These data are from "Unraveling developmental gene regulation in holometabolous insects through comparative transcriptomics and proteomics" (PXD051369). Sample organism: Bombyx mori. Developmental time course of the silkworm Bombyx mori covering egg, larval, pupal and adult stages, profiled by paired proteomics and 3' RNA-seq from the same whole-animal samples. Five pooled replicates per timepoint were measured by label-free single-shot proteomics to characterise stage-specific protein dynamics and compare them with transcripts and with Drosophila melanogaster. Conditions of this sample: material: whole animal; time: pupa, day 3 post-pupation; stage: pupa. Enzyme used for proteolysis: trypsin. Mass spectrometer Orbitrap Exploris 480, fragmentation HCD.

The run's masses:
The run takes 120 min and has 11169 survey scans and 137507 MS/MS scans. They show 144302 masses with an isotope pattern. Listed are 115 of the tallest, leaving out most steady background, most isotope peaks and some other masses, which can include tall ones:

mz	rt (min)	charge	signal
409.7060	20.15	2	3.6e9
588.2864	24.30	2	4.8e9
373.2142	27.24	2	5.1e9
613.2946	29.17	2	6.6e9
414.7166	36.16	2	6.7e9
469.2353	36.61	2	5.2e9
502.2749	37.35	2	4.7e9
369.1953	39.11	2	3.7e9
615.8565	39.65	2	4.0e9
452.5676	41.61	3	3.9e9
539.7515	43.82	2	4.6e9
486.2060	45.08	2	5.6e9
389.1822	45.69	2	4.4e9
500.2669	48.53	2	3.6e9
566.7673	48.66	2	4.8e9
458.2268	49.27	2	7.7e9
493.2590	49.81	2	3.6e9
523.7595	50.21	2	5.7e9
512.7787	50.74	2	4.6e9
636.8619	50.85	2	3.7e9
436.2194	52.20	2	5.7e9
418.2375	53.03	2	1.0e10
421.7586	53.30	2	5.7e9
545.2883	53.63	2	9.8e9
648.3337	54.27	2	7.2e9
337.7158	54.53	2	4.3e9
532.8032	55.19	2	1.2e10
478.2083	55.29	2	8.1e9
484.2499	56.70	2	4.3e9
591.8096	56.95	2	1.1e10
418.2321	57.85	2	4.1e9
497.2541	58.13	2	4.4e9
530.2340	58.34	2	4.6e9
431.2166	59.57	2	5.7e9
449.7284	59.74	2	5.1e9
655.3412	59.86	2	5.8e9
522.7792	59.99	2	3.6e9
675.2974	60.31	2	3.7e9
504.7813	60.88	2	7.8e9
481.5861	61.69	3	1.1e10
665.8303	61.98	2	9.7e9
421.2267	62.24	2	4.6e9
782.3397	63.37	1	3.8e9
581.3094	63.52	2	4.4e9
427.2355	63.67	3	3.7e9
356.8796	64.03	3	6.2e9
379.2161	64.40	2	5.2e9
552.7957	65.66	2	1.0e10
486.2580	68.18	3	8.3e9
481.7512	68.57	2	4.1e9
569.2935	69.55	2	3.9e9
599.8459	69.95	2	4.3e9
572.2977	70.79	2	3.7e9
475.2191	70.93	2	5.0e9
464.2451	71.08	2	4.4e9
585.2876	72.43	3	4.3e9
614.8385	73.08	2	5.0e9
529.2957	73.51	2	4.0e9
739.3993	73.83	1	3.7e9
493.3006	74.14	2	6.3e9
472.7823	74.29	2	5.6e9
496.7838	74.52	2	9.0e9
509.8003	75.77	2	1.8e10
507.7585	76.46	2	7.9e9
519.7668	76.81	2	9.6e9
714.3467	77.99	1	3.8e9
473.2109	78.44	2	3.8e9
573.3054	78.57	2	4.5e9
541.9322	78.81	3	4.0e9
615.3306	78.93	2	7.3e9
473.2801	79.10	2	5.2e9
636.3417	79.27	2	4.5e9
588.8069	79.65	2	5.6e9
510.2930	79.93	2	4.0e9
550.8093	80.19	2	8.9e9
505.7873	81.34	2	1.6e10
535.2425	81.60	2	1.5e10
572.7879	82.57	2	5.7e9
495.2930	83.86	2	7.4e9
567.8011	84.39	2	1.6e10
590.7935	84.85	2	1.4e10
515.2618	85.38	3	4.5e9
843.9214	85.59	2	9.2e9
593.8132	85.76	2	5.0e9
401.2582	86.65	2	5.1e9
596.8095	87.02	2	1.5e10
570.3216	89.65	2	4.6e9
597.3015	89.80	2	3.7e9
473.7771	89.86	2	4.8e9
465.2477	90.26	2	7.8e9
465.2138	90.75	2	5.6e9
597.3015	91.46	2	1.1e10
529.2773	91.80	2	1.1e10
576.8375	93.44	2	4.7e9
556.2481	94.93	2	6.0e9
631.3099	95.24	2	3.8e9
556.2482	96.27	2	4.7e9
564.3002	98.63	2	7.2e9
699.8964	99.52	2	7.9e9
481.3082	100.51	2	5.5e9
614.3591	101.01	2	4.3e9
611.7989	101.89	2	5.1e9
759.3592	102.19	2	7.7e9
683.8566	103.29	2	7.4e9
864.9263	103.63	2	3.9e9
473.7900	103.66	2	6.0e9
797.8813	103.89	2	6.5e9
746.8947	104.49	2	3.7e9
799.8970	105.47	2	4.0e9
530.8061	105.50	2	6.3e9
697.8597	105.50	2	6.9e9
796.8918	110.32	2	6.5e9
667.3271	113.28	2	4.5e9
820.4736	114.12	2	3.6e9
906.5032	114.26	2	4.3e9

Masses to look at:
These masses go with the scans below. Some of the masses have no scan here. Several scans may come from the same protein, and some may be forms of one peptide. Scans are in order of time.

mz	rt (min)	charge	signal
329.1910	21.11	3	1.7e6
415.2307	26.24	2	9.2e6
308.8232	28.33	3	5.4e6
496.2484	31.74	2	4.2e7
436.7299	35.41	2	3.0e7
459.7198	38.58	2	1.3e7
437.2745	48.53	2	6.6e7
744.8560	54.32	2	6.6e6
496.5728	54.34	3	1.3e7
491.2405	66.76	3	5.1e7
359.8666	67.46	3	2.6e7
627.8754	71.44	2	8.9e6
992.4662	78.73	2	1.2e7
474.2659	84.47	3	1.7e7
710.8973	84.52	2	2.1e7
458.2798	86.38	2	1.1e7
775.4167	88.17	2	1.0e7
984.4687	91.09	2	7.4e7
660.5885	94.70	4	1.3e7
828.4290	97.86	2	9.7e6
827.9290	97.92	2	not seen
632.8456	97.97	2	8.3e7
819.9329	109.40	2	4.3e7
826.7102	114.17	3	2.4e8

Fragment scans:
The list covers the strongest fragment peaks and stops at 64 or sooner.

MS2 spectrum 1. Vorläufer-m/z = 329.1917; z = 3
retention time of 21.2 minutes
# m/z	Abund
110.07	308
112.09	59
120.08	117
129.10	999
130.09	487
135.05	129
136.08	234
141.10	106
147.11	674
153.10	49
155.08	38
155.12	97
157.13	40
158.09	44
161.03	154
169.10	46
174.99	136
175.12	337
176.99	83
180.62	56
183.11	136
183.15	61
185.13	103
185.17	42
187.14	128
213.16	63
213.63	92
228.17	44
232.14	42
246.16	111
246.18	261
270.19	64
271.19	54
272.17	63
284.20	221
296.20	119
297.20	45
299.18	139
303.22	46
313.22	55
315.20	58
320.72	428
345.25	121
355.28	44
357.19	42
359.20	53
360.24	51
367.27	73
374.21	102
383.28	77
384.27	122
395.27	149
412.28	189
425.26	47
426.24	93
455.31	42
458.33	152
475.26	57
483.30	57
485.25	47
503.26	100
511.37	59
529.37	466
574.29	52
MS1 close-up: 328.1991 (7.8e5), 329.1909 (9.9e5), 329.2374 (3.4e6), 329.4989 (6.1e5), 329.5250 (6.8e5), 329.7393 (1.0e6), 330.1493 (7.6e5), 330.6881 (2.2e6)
Candidates:
1) RAALAEQAR [80%]
Peak labels: Imm-R-17 at 112.09, y1-17 at 158.09, y1 at 175.12, y2 at 246.16, a3 at 271.19, b3 at 299.18, y3-17 at 357.19, y3 at 374.21, a5 at 455.31, b5 at 483.30, y4-18 at 485.25, y4 at 503.26, y5 at 574.29

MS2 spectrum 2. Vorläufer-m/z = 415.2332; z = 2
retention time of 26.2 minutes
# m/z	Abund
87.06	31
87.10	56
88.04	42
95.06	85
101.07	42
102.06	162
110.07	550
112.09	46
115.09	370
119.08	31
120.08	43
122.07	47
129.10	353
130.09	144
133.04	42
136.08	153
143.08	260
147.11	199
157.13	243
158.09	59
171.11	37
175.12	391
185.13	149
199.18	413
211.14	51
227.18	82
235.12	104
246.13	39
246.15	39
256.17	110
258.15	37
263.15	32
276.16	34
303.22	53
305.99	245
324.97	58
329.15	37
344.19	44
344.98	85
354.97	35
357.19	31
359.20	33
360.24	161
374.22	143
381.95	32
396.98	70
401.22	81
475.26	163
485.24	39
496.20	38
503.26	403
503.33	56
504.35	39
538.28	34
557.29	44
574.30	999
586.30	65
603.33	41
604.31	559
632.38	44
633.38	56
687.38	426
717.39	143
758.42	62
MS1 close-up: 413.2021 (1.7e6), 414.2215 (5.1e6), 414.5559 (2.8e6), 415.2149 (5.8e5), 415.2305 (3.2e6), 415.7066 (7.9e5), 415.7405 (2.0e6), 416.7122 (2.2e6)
Candidates:
1) AALAEQAR [90%]
Peak labels: Imm-Q at 101.07, Imm-E at 102.06, Imm-R-17 at 112.09, a2 at 115.09, b2 at 143.08, y1-17 at 158.09, y1 at 175.12, b3 at 256.17, int. AEQ at 329.15, y6^2+ at 344.19, y3-17 at 357.19, y3 at 374.22, y4-18 at 485.24, y4 at 503.26, y5 at 574.30, y6 at 687.38, y7 at 758.42

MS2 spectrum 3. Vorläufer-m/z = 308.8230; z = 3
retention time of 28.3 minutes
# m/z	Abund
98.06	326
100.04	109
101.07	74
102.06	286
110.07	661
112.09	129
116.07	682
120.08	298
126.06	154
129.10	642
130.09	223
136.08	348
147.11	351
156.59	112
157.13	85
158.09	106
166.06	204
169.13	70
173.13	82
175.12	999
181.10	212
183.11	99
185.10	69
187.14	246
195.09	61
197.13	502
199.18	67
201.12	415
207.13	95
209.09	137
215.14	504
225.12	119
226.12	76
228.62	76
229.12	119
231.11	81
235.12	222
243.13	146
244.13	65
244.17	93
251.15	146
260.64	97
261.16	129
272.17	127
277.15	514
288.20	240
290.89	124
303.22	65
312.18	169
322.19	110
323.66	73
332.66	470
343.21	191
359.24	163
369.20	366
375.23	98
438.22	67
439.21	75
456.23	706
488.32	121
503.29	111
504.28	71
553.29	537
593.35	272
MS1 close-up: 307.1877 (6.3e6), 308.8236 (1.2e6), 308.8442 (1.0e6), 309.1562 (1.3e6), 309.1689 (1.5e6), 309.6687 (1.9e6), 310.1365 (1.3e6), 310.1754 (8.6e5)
Candidates: not identified

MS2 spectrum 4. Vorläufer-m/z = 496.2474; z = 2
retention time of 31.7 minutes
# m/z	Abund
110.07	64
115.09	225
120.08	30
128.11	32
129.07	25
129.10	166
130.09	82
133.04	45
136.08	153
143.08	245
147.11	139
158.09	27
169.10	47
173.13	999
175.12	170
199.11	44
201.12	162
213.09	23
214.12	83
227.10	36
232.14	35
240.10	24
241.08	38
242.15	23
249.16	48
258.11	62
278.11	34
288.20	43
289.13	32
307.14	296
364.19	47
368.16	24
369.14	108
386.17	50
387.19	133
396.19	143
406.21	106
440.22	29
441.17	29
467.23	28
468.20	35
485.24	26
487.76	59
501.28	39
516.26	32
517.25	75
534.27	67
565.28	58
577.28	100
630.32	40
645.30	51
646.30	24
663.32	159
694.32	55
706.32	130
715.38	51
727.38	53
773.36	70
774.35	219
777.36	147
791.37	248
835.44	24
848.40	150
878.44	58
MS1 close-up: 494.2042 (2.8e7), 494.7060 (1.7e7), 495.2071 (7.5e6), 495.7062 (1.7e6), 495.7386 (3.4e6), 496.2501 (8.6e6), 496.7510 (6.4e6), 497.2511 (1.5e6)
Candidates:
1) SLQEQVC(cam)K [99%]
Peak labels: y1-18 at 129.10, y1-17 at 130.09, Imm-C(cam) at 133.04, y1 at 147.11, a2 at 173.13, b2 at 201.12, int. QE-18 at 240.10, int. LQ at 242.15, int. QE at 258.11, y2-18 at 289.13, y2 at 307.14, int. QEQ-18 at 368.16, int. QEQ at 386.17, y6-18^2+ at 387.19, y6^2+ at 396.19, y3 at 406.21, b4-18 at 440.22, int. QEQV at 485.24, y4-18 at 516.26, y4-17 at 517.25, y4 at 534.27, y5-18 at 645.30, y5 at 663.32, y6-18 at 773.36, y6-17 at 774.35, y6 at 791.37
Probable co-eluting peptide: AAAAEC(cam)ELR, charge 2, m/z 495.74; its peaks: b2 at 143.08, y1 at 175.12, b3 at 214.12, y2 at 288.20, y4 at 577.28, y5 at 706.32, y6 at 777.36, y7 at 848.40

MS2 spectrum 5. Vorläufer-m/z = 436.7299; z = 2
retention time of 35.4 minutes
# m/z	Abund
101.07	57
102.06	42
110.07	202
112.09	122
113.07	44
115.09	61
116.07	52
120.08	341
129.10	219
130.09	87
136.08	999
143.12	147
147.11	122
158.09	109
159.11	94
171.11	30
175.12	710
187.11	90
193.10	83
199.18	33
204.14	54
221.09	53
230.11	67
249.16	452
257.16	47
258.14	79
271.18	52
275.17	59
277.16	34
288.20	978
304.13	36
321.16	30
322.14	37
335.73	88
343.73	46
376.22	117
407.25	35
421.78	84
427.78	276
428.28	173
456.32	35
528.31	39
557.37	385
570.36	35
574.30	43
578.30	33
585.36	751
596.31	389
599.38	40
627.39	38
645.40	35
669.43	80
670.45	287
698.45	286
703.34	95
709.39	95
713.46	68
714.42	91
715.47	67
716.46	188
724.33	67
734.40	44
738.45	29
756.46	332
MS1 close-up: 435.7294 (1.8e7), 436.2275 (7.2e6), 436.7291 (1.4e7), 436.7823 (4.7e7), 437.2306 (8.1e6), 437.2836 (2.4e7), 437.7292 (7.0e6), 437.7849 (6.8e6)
Candidates:
1) YIGYTQK [99%]
Peak labels: Imm-Q at 101.07, y1-18 at 129.10, y1-17 at 130.09, Imm-Y at 136.08, y1 at 147.11, a2 at 249.16, y2-18 at 257.16, y2-17 at 258.14, y2 at 275.17, b2 at 277.16, int. GYT-18 at 304.13, int. GYT at 322.14, y3 at 376.22, y5-18 at 578.30, y5 at 596.31, y6 at 709.39

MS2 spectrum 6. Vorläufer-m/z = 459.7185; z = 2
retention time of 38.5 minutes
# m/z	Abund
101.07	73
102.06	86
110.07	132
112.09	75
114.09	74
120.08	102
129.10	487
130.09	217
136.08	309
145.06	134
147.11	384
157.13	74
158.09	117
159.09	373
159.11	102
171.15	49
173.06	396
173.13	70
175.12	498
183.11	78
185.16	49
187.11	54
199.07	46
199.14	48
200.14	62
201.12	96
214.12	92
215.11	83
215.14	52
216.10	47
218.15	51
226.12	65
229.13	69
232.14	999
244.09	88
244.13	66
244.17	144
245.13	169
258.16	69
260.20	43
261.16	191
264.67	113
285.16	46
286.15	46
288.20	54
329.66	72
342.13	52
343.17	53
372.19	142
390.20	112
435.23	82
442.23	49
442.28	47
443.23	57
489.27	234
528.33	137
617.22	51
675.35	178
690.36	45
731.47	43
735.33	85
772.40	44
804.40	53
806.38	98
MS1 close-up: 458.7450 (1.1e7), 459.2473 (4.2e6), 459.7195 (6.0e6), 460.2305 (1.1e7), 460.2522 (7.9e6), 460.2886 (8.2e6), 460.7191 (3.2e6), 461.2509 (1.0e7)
Candidates:
1) DGAWVENK [99%]
Peak labels: Imm-E at 102.06, y1-18 at 129.10, y1-17 at 130.09, a2 at 145.06, y1 at 147.11, Imm-W at 159.09, b2 at 173.06, a3 at 216.10, b3 at 244.09, y2-17 at 244.13, y2 at 261.16, y5-17^2+ at 329.66, y3-18 at 372.19, y3 at 390.20, y4 at 489.27, y5 at 675.35

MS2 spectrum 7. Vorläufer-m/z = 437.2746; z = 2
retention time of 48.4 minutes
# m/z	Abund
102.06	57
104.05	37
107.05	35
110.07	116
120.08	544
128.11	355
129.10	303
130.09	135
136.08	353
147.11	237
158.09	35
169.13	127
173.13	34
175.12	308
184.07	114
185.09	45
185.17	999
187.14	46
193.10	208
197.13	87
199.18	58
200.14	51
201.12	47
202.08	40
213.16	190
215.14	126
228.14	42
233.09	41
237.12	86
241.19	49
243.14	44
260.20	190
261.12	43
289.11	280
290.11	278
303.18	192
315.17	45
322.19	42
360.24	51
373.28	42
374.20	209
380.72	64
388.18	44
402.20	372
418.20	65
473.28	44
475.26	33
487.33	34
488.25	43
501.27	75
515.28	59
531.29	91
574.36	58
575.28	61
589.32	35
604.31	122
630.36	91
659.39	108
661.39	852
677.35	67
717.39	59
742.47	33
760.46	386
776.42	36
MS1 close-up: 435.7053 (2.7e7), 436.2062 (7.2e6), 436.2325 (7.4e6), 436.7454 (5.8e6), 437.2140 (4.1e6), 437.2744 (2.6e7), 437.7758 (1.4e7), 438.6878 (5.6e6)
Candidates:
1) IVSSNIIK [99%]
Peak labels: y1-18 at 129.10, y1-17 at 130.09, y1 at 147.11, a2 at 185.17, b2 at 213.16, y2 at 260.20, int. SSN at 289.11, int. SNI at 315.17, y3 at 373.28, int. VSSN at 388.18, int. SSNI at 402.20, a5 at 473.28, y4 at 487.33, b5 at 501.27, y5 at 574.36, y6 at 661.39, y7 at 760.46

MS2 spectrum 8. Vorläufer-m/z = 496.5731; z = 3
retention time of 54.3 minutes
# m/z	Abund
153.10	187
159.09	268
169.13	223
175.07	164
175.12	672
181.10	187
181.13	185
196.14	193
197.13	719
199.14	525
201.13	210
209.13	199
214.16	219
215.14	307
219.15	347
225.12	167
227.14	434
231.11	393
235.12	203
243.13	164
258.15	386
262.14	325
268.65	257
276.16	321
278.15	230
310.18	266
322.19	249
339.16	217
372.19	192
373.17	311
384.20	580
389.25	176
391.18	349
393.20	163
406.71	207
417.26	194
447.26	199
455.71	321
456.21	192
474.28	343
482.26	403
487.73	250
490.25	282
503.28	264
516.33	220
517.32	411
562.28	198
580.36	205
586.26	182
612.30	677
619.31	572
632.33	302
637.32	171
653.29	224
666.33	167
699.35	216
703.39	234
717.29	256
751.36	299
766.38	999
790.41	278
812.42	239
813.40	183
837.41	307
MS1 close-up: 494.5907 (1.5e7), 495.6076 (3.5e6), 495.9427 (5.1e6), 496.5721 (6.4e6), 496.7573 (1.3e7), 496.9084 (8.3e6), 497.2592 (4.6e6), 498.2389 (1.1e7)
Candidates:
1) FVHPMPM(ox)ELQDK [90%]
Peak labels: a2 at 219.15, y2 at 262.14, y3-18 at 372.19, y3-17 at 373.17, b3 at 384.20, y4 at 503.28, b5 at 612.30, y5 at 632.33, y7-64 at 812.42
Probable co-eluting peptide: QLNFVDEK, charge 2, m/z 496.76; its peaks: y2 at 276.16, y3 at 391.18, y4 at 490.25, y5 at 637.32, y6 at 751.36

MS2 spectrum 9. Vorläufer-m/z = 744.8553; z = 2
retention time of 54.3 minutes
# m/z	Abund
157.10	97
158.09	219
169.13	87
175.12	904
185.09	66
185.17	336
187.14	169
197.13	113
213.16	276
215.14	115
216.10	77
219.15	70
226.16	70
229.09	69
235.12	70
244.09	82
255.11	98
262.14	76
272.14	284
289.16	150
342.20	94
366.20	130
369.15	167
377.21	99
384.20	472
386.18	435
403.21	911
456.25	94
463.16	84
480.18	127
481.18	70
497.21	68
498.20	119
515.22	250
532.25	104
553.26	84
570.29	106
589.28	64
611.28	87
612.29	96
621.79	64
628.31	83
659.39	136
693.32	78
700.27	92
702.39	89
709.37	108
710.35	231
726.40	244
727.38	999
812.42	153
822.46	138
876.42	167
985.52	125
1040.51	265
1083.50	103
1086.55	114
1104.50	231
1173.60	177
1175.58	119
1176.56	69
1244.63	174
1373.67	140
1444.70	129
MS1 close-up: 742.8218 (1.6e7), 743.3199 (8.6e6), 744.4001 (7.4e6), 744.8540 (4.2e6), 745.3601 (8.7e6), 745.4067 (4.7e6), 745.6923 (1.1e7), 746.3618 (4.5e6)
Candidates: unassigned

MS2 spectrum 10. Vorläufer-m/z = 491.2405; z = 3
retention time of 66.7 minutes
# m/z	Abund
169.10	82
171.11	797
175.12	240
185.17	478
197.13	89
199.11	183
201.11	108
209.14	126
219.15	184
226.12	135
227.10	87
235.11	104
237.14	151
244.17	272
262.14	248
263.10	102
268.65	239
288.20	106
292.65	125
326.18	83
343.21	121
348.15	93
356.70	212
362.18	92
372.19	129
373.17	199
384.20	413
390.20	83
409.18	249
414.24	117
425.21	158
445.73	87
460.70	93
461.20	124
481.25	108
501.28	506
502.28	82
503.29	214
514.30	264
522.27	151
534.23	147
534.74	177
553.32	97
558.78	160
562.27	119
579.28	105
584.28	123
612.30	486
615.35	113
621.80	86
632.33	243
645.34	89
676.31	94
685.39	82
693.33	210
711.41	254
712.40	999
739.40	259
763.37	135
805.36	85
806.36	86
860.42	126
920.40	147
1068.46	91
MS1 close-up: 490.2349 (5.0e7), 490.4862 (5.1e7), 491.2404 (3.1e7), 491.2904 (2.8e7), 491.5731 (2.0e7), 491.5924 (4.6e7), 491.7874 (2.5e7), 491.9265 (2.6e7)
Against scan 8, the neutral mass is about 16.00 Da lighter. Recurring here: scan 8's b3, b5, y2, y4 and y5.
Candidates:
1) FVHPMPMELQDK [99%]
Peak labels: a2 at 219.15, y2 at 262.14, y3-18 at 372.19, y3-17 at 373.17, b3 at 384.20, y3 at 390.20, b4 at 481.25, y4 at 503.29, b5 at 612.30, y5 at 632.33, y6 at 763.37, y7 at 860.42
Probable co-eluting peptide: HVGDLGNVVFDENHYSR, charge 4, m/z 490.24; its peaks: y1 at 175.12, b2 at 237.14, b4 at 409.18, y3 at 425.21, b5 at 522.27, y4 at 562.27, y5 at 676.31, b7 at 693.33, y6 at 805.36

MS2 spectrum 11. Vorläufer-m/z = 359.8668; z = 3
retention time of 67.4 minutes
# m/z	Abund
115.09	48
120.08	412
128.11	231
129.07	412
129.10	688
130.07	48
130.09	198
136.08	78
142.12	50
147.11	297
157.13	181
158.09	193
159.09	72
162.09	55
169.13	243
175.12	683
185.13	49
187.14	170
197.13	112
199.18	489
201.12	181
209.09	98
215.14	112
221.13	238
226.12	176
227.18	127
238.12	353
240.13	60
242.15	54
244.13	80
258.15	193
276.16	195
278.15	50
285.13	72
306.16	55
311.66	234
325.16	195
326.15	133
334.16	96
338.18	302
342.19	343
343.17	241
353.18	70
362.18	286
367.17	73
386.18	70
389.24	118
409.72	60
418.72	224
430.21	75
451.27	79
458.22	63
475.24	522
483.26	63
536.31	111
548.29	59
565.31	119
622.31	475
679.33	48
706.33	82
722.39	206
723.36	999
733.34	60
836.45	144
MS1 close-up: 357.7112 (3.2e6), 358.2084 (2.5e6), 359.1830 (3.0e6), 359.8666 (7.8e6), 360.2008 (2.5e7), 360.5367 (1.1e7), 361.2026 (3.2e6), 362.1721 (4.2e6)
Candidates:
1) GALLTFHYR [99%]
Peak labels: Imm-F at 120.08, b2 at 129.07, Imm-Y at 136.08, int. AL-28 at 157.13, y1-17 at 158.09, y1 at 175.12, int. AL at 185.13, int. LT-28 at 187.14, int. LT-18 at 197.13, int. LL-28 at 199.18, int. LT at 215.14, int. LL at 227.18, y3^2+ at 238.12, b3 at 242.15, int. FH at 285.13, y4^2+ at 311.66, y2 at 338.18, y5-18^2+ at 353.18, y5^2+ at 362.18, int. TFH at 386.18, y6-18^2+ at 409.72, y6^2+ at 418.72, y3-17 at 458.22, y3 at 475.24, y4 at 622.31, y5-17 at 706.33, y5 at 723.36, y6 at 836.45

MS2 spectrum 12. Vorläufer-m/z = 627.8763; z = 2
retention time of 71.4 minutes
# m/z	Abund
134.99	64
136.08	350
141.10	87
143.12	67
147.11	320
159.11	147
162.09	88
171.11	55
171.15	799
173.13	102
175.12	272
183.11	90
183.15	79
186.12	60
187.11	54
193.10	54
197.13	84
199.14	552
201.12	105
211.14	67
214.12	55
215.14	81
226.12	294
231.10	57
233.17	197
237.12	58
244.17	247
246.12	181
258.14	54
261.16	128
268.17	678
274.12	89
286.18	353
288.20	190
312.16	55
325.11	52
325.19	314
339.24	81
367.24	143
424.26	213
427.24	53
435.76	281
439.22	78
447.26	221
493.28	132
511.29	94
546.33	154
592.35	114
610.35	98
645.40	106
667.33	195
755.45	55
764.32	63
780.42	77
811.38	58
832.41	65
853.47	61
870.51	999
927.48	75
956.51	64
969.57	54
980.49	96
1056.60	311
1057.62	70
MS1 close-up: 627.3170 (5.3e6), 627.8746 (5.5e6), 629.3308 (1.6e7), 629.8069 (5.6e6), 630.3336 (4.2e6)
Candidates:
1) VVSVPQVVSVNK [99%]
Peak labels: y1 at 147.11, int. VS-28 at 159.11, a2 at 171.15, int. VN-28 at 186.12, int. VS at 187.11, int. VP at 197.13, b2 at 199.14, int. VN at 214.12, int. PQ at 226.12, y2 at 261.16, b3-18 at 268.17, b3 at 286.18, int. VPQ at 325.19, b4-18 at 367.24, int. VPQV at 424.26, y8-17^2+ at 427.24, y8^2+ at 435.76, y4 at 447.26, int. PQVVS at 511.29, y5 at 546.33, b6-18 at 592.35, b6 at 610.35, y6 at 645.40, y7-18 at 755.45, y8-17 at 853.47, y8 at 870.51, y9 at 969.57, y10 at 1056.60

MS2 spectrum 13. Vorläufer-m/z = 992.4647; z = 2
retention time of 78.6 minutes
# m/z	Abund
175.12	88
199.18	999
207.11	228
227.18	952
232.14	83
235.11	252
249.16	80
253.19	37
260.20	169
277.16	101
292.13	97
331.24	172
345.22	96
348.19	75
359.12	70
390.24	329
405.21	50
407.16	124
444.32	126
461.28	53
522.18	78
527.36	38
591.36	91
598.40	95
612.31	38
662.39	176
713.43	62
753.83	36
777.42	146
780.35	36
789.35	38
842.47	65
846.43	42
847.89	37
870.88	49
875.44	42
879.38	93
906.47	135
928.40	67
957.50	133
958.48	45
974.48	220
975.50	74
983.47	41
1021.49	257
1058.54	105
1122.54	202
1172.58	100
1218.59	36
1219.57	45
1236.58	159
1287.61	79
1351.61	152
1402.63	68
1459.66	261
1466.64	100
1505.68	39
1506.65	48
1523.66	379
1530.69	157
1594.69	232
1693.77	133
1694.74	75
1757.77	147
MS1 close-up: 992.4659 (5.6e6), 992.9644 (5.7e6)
Candidates:
1) IIYAGDDNTDEDAM(ox)LALK [99%]
Peak labels: a2 at 199.18, int. YA-28 at 207.11, b2 at 227.18, int. YA at 235.11, int. IY-28 at 249.16, y2 at 260.20, int. IY at 277.16, int. YAG at 292.13, y3 at 331.24, int. IYA at 348.19, int. AGDD at 359.12, b3 at 390.24, int. IYAG at 405.21, int. YAGD at 407.16, y4 at 444.32, b4 at 461.28, y5-64 at 527.36, y5 at 591.36, y6-64 at 598.40, y6 at 662.39, y14-17^2+ at 753.83, y7 at 777.42, y15-17^2+ at 789.35, y16^2+ at 879.38, y8 at 906.47, y9-64 at 957.50, p-18^2+ at 983.47, y9 at 1021.49, y10-64 at 1058.54, y10 at 1122.54, y11-64 at 1172.58, y11-18 at 1218.59, y11-17 at 1219.57, y11 at 1236.58, y12-64 at 1287.61, y12 at 1351.61, y13-64 at 1402.63, y14-64 at 1459.66, y13 at 1466.64, y14-17 at 1506.65, y14 at 1523.66, y15-64 at 1530.69, y15 at 1594.69, y16-64 at 1693.77, y16 at 1757.77

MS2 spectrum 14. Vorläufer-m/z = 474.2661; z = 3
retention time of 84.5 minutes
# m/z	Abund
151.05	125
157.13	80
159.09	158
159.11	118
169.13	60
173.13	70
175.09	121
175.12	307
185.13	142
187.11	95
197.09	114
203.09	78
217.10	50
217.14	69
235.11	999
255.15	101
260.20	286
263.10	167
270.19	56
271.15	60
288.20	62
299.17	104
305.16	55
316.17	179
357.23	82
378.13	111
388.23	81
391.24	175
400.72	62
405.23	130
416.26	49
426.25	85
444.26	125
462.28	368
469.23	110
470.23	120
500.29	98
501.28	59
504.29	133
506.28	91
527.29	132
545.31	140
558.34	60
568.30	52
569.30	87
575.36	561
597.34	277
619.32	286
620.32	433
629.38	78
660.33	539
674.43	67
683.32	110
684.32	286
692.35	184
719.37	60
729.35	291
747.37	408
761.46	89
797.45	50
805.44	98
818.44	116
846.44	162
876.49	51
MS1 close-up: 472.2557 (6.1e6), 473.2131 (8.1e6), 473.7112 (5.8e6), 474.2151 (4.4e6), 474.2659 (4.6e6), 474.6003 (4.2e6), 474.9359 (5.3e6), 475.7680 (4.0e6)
Candidates:
1) RLSSTDSVLAMLK [99%]
Peak labels: y2 at 260.20, b2 at 270.19, int. LAM at 316.17, b3 at 357.23, y3 at 391.24, a4 at 416.26, b4-18 at 426.25, b4 at 444.26, y4 at 462.28, b5-18 at 527.29, b5 at 545.31, y5 at 575.36, b6 at 660.33, y6 at 674.43, a7 at 719.37, b7-18 at 729.35, b7 at 747.37, y7 at 761.46, a8 at 818.44, b8 at 846.44, y8 at 876.49
Probable co-eluting peptide: DFDVFM(ox)R, charge 2, m/z 473.21; its peaks: y1 at 175.12, b2 at 263.10, b3 at 378.13, y3 at 469.23, y4 at 568.30, y5 at 683.32

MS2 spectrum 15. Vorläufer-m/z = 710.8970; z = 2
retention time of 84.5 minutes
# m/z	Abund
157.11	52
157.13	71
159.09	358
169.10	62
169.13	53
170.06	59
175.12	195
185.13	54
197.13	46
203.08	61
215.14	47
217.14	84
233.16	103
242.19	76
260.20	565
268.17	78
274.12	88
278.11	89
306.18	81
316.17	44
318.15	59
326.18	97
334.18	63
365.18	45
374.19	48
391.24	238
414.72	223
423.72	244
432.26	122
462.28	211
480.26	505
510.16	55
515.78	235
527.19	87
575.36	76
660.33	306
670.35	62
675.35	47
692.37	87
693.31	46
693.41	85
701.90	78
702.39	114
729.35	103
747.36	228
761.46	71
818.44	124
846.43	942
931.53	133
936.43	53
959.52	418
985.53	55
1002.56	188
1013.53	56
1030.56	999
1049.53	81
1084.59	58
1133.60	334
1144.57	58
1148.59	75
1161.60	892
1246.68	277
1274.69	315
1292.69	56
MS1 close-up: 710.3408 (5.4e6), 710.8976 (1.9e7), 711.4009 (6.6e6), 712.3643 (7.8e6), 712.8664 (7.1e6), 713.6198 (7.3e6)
Same neutral mass as scan 14, in a different charge state and at about the same time. The peaks in common include scan 14's b6, b7, b8, y2, y3, y4, y5 and y7.
Candidates:
1) RLSSTDSVLAMLK [99%]
Peak labels: int. LA-28 at 157.13, int. LA at 185.13, int. AM at 203.08, y2-18 at 242.19, y2 at 260.20, int. LAM at 316.17, b7-18^2+ at 365.18, b7^2+ at 374.19, y3 at 391.24, b8-18^2+ at 414.72, b8^2+ at 423.72, y4 at 462.28, b9^2+ at 480.26, b10^2+ at 515.78, y5 at 575.36, b6 at 660.33, p-18^2+ at 701.90, p-17^2+ at 702.39, b7-18 at 729.35, b7 at 747.36, y7 at 761.46, a8 at 818.44, b8 at 846.43, a9 at 931.53, b9 at 959.52, a10 at 1002.56, b10-17 at 1013.53, b10 at 1030.56, y11-18 at 1133.60, b11-17 at 1144.57, b11 at 1161.60, y12-18 at 1246.68, b12 at 1274.69

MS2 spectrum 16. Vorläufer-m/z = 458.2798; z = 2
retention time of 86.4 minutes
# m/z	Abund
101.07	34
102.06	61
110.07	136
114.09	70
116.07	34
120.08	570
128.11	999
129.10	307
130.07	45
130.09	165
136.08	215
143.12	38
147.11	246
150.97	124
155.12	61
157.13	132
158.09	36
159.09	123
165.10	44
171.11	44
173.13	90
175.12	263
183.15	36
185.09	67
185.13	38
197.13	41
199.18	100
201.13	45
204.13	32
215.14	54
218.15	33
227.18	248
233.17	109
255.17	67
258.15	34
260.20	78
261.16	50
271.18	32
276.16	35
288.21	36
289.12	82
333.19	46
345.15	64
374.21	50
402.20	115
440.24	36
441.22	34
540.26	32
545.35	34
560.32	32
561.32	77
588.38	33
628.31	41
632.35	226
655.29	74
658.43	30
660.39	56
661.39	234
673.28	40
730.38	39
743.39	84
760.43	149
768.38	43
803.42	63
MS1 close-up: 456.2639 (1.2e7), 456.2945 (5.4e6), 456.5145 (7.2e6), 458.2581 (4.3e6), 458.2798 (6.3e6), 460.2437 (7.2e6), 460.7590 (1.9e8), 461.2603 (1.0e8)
Candidates: no peptide assigned

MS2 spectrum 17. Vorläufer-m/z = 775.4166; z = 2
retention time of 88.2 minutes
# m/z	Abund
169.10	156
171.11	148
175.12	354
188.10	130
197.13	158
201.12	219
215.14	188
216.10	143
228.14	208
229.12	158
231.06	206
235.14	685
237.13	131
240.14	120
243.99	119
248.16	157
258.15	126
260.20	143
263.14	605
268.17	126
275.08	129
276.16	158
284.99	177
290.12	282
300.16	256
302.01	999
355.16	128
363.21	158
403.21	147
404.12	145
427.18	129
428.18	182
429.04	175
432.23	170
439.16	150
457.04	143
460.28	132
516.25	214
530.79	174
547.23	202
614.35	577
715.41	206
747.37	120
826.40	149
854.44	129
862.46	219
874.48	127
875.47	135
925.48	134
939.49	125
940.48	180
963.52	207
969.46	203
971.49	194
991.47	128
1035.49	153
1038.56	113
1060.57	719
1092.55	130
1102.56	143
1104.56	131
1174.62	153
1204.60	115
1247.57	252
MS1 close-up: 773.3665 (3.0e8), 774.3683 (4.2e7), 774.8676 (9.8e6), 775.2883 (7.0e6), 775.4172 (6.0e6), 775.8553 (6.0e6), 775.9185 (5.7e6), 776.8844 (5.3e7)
Candidates:
1) YVLNPTFTPEQIK [99%]
Peak labels: a2 at 235.14, y2 at 260.20, b2 at 263.14, y9^2+ at 530.79, y5 at 614.35, y6 at 715.41, y7 at 862.46, y8 at 963.52, y9 at 1060.57, y10 at 1174.62

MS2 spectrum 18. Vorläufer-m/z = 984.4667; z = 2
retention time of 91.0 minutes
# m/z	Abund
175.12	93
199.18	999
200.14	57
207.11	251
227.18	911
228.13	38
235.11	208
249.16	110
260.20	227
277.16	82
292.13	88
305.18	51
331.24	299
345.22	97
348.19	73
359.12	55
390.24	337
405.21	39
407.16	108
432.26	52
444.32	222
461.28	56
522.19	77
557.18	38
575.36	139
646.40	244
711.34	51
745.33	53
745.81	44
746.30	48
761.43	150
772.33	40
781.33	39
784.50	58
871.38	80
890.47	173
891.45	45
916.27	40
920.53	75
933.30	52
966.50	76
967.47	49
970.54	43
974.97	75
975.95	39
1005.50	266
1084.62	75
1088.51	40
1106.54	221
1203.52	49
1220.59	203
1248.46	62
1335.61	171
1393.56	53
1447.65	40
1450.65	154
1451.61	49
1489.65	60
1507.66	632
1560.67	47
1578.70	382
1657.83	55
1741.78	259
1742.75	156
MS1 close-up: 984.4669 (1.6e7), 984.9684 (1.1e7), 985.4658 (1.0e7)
Relative to scan 13, this peptide measures about 16.00 Da lighter. The peaks in common include scan 13's b2, b3, b4, y2, y3 and y4. Shifted by that mass: that scan's y5 to 575.36, y6 to 646.40, y7 to 761.43, y8 to 890.47, y9 to 1005.50.
Candidates:
1) IIYAGDDNTDEDAMLALK [99%]
Peak labels: a2 at 199.18, int. YA-28 at 207.11, b2 at 227.18, int. YA at 235.11, int. IY-28 at 249.16, y2 at 260.20, int. IY at 277.16, int. YAG at 292.13, y3 at 331.24, int. IYA at 348.19, int. AGDD at 359.12, b3 at 390.24, int. YAGD at 407.16, y4 at 444.32, b4 at 461.28, y5 at 575.36, y6 at 646.40, y14-18^2+ at 745.33, y7 at 761.43, y16^2+ at 871.38, y8 at 890.47, p-17^2+ at 975.95, y9 at 1005.50, y10 at 1106.54, y11 at 1220.59, y12 at 1335.61, y13 at 1450.65, y14-18 at 1489.65, y14 at 1507.66, y15 at 1578.70, y16 at 1741.78

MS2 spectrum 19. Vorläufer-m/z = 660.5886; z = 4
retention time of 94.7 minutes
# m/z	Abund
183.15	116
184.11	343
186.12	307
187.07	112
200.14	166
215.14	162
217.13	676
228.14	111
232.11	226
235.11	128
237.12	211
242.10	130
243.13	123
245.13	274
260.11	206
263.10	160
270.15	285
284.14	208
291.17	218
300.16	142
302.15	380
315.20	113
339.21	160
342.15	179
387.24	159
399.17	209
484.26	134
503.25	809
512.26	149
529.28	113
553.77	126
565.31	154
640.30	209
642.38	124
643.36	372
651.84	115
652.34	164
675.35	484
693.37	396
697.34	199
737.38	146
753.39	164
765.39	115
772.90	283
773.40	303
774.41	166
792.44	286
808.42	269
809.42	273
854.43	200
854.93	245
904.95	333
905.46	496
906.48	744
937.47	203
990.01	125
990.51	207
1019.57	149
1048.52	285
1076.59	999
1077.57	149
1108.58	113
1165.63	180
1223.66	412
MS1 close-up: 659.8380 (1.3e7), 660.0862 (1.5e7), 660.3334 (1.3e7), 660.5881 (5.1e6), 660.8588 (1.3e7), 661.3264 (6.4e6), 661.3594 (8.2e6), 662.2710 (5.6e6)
Candidates:
1) QMVGIEGITYAGNHGLEILHPDGSK selected as M+3 [99%]
Peak labels: a2 at 232.11, b2-18 at 242.10, b2 at 260.11, y3 at 291.17, int. GIE at 300.16, b3-17 at 342.15, b4-17 at 399.17, y5 at 503.25, b5-17 at 512.26, b5 at 529.28, y6 at 640.30, y12^2+ at 651.84, b7-18 at 697.34, y14^2+ at 737.38, y7 at 753.39, y15^2+ at 772.90, y15^2+ M+1 at 773.40, y16^2+ at 854.43, y16^2+ M+1 at 854.93, y17^2+ at 904.95, y17^2+ M+1 at 905.46, y19^2+ at 990.01, b19-17^2+ at 990.51, y11 at 1165.63

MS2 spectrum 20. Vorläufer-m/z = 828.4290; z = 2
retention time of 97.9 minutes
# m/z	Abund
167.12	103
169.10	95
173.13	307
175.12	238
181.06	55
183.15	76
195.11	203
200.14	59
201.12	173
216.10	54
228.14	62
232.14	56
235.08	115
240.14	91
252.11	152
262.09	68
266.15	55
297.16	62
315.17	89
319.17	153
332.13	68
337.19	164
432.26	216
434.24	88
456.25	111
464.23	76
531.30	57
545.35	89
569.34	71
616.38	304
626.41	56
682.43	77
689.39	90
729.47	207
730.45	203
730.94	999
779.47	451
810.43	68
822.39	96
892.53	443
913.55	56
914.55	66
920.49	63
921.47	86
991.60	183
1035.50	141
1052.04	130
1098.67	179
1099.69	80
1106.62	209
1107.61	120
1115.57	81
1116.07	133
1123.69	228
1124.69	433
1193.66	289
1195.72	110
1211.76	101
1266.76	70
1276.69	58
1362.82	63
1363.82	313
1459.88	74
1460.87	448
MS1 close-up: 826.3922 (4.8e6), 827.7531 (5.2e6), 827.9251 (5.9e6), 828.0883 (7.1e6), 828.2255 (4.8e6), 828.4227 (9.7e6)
Candidates:
1) LSNM(ox)SDVYIAIISGR selected as M+1 [99%]
Peak labels: a2 at 173.13, y1 at 175.12, b2 at 201.12, y2 at 232.14, b3-18 at 297.16, b3 at 315.17, y3 at 319.17, y4 at 432.26, y5 at 545.35, y6 at 616.38, y7 at 729.47, y8 at 892.53, y9 at 991.60, y10 at 1106.62, y11 at 1193.66, y12-64 at 1276.69

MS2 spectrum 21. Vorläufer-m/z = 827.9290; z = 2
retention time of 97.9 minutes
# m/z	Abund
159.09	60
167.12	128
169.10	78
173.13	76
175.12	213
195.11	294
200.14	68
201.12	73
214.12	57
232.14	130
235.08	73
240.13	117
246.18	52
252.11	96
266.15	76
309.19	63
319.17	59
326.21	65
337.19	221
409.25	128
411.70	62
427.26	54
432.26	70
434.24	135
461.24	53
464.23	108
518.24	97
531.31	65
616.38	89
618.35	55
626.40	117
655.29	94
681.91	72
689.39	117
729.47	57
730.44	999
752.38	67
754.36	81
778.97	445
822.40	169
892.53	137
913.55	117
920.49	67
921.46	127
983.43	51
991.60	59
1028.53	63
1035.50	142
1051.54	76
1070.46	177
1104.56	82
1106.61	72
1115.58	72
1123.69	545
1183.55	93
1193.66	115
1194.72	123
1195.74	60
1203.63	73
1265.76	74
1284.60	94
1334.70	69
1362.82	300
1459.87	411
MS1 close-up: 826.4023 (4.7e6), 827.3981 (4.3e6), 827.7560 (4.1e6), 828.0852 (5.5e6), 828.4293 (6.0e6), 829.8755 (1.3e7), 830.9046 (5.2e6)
Candidates:
1) LSNM(ox)SDVYIAIISGR [90%]
Peak labels: a2 at 173.13, y1 at 175.12, b2 at 201.12, y2 at 232.14, y3 at 319.17, y4 at 432.26, y6 at 616.38, y7 at 729.47, y8 at 892.53, y9 at 991.60, y10 at 1106.61, y11 at 1193.66

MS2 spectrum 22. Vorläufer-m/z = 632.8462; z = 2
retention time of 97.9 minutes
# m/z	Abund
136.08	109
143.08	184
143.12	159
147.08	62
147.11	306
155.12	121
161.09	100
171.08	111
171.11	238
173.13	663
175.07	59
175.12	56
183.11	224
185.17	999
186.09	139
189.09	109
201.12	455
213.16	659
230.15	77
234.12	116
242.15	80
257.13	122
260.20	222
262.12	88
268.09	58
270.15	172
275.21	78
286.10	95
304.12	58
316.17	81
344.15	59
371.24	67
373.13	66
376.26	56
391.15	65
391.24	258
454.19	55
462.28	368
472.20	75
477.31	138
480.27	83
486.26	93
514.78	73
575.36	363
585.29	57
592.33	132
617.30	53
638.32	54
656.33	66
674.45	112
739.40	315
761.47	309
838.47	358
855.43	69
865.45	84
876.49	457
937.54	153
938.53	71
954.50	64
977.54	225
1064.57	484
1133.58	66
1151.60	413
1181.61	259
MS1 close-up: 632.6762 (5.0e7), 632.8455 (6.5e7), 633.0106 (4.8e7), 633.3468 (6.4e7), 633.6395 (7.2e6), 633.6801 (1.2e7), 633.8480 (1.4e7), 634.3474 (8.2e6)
Relative to scan 14, the neutral mass is about 156.10 Da lighter. The peaks in common include that scan's y2, y3, y4, y5 and y8. Shifted by that mass: that scan's b3 to 201.12 (b2 here).
Candidates:
1) LSSTDSVLAMLK [99%]
Peak labels: int. SS-28 at 147.08, y1 at 147.11, int. ST-28 at 161.09, int. ST-18 at 171.08, a2 at 173.13, int. SS at 175.07, b2-18 at 183.11, int. ST at 189.09, b2 at 201.12, y2 at 260.20, b3-18 at 270.15, int. STD-18 at 286.10, int. STD at 304.12, int. LAM at 316.17, int. SSTD at 391.15, y3 at 391.24, y4 at 462.28, y9-18^2+ at 480.27, y5 at 575.36, y8 at 876.49, y9 at 977.54, y10 at 1064.57, y11-18 at 1133.58, y11 at 1151.60
Probable co-eluting peptide: VLVAANFDEVVFDTTKK, charge 3, m/z 632.68; its peaks: b2 at 213.16, y2 at 275.21, y3 at 376.26, y4 at 477.31, y5 at 592.33, y6 at 739.40, y7 at 838.47, y8 at 937.54, y10 at 1181.61

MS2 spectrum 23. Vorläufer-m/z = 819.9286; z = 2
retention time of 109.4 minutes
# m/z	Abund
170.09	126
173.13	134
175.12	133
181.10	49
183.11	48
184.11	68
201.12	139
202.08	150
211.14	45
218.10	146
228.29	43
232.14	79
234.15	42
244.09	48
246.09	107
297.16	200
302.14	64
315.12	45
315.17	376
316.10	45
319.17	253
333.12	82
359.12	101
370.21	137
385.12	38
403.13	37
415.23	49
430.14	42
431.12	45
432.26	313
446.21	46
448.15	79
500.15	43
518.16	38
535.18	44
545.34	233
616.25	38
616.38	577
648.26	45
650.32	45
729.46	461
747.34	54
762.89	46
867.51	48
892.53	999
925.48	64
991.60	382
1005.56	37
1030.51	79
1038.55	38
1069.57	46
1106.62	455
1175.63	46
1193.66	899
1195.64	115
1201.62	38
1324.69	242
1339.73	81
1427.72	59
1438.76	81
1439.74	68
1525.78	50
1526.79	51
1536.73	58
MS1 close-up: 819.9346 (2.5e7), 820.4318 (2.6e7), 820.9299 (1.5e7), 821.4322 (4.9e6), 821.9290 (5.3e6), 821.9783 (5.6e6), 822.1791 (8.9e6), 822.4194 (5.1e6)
Relative to scan 21, this peptide measures about 16.00 Da lighter. Shared peaks include scan 21's y3, y4, y6, y7, y8, y9, y10 and y11.
Candidates:
1) LSNMSDVYIAIISGR [99%]
Peak labels: a2 at 173.13, y1 at 175.12, b2-18 at 183.11, b2 at 201.12, int. SN at 202.08, int. NM-28 at 218.10, y2 at 232.14, int. NM at 246.09, b3-18 at 297.16, y3-17 at 302.14, int. SNM-18 at 315.12, b3 at 315.17, y3 at 319.17, int. SNM at 333.12, y4-17 at 415.23, y4 at 432.26, b4 at 446.21, int. NMSD at 448.15, y5 at 545.34, y6 at 616.38, b6 at 648.26, y7 at 729.46, b7 at 747.34, y8 at 892.53, y9 at 991.60, y10 at 1106.62, y11 at 1193.66, y12 at 1324.69, y14 at 1525.78, y14 M+1 at 1526.79

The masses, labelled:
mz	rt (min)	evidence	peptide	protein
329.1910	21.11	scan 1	RAALAEQAR (uncertain)	Trehalose-6-phosphate synthase (A0A8R2AHW0), if the peptide is right
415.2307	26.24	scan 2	AALAEQAR	Trehalose-6-phosphate synthase (A0A8R2AHW0)
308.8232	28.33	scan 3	unassigned	-
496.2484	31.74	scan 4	SLQEQVC(cam)K	Trehalose-6-phosphate synthase (A0A8R2AHW0)
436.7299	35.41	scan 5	YIGYTQK	Trehalose-6-phosphate synthase (A0A8R2AHW0)
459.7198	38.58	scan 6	DGAWVENK	Trehalose-6-phosphate synthase (A0A8R2AHW0)
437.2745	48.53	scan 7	IVSSNIIK	Trehalose-6-phosphate synthase (A0A8R2AHW0)
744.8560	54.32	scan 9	unassigned	-
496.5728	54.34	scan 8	FVHPMPM(ox)ELQDK	Trehalose-6-phosphate synthase (A0A8R2AHW0)
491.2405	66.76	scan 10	FVHPMPMELQDK	Trehalose-6-phosphate synthase (A0A8R2AHW0)
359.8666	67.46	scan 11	GALLTFHYR	Trehalose-6-phosphate synthase (A0A8R2AHW0)
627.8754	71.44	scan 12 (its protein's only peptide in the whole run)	VVSVPQVVSVNK	BmorCPG26 (rests on one peptide)
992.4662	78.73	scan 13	IIYAGDDNTDEDAM(ox)LALK	Trehalose-6-phosphate synthase (A0A8R2AHW0)
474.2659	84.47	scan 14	RLSSTDSVLAMLK	Trehalose-6-phosphate synthase (A0A8R2AHW0)
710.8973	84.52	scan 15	RLSSTDSVLAMLK	Trehalose-6-phosphate synthase (A0A8R2AHW0)
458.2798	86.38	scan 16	unassigned	-
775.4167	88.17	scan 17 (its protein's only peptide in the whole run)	YVLNPTFTPEQIK	Ubiquitin carboxyl-terminal hydrolase 39 (A0A8R1WLB8) (rests on one peptide)
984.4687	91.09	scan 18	IIYAGDDNTDEDAMLALK	Trehalose-6-phosphate synthase (A0A8R2AHW0)
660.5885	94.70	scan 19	QMVGIEGITYAGNHGLEILHPDGSK selected as M+3	Trehalose-6-phosphate synthase (A0A8R2AHW0)
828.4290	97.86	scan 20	LSNM(ox)SDVYIAIISGR selected as M+1	Trehalose-6-phosphate synthase (A0A8R2AHW0)
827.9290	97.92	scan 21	LSNM(ox)SDVYIAIISGR	Trehalose-6-phosphate synthase (A0A8R2AHW0)
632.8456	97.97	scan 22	LSSTDSVLAMLK	Trehalose-6-phosphate synthase (A0A8R2AHW0)
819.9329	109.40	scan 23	LSNMSDVYIAIISGR	Trehalose-6-phosphate synthase (A0A8R2AHW0)
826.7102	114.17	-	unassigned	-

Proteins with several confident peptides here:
- Scans 2, 4, 5, 6, 7, 8, 10, 11, 13, 14, 15, 18, 19, 20, 21, 22 and 23: 12 peptides of Trehalose-6-phosphate synthase (A0A8R2AHW0). These scans cover residues 527-533, 567-581, 588-624, 631-655, 663-670, 719-736, 744-751 and 757-769 of its 829 residues. Scan 1 may belong here too.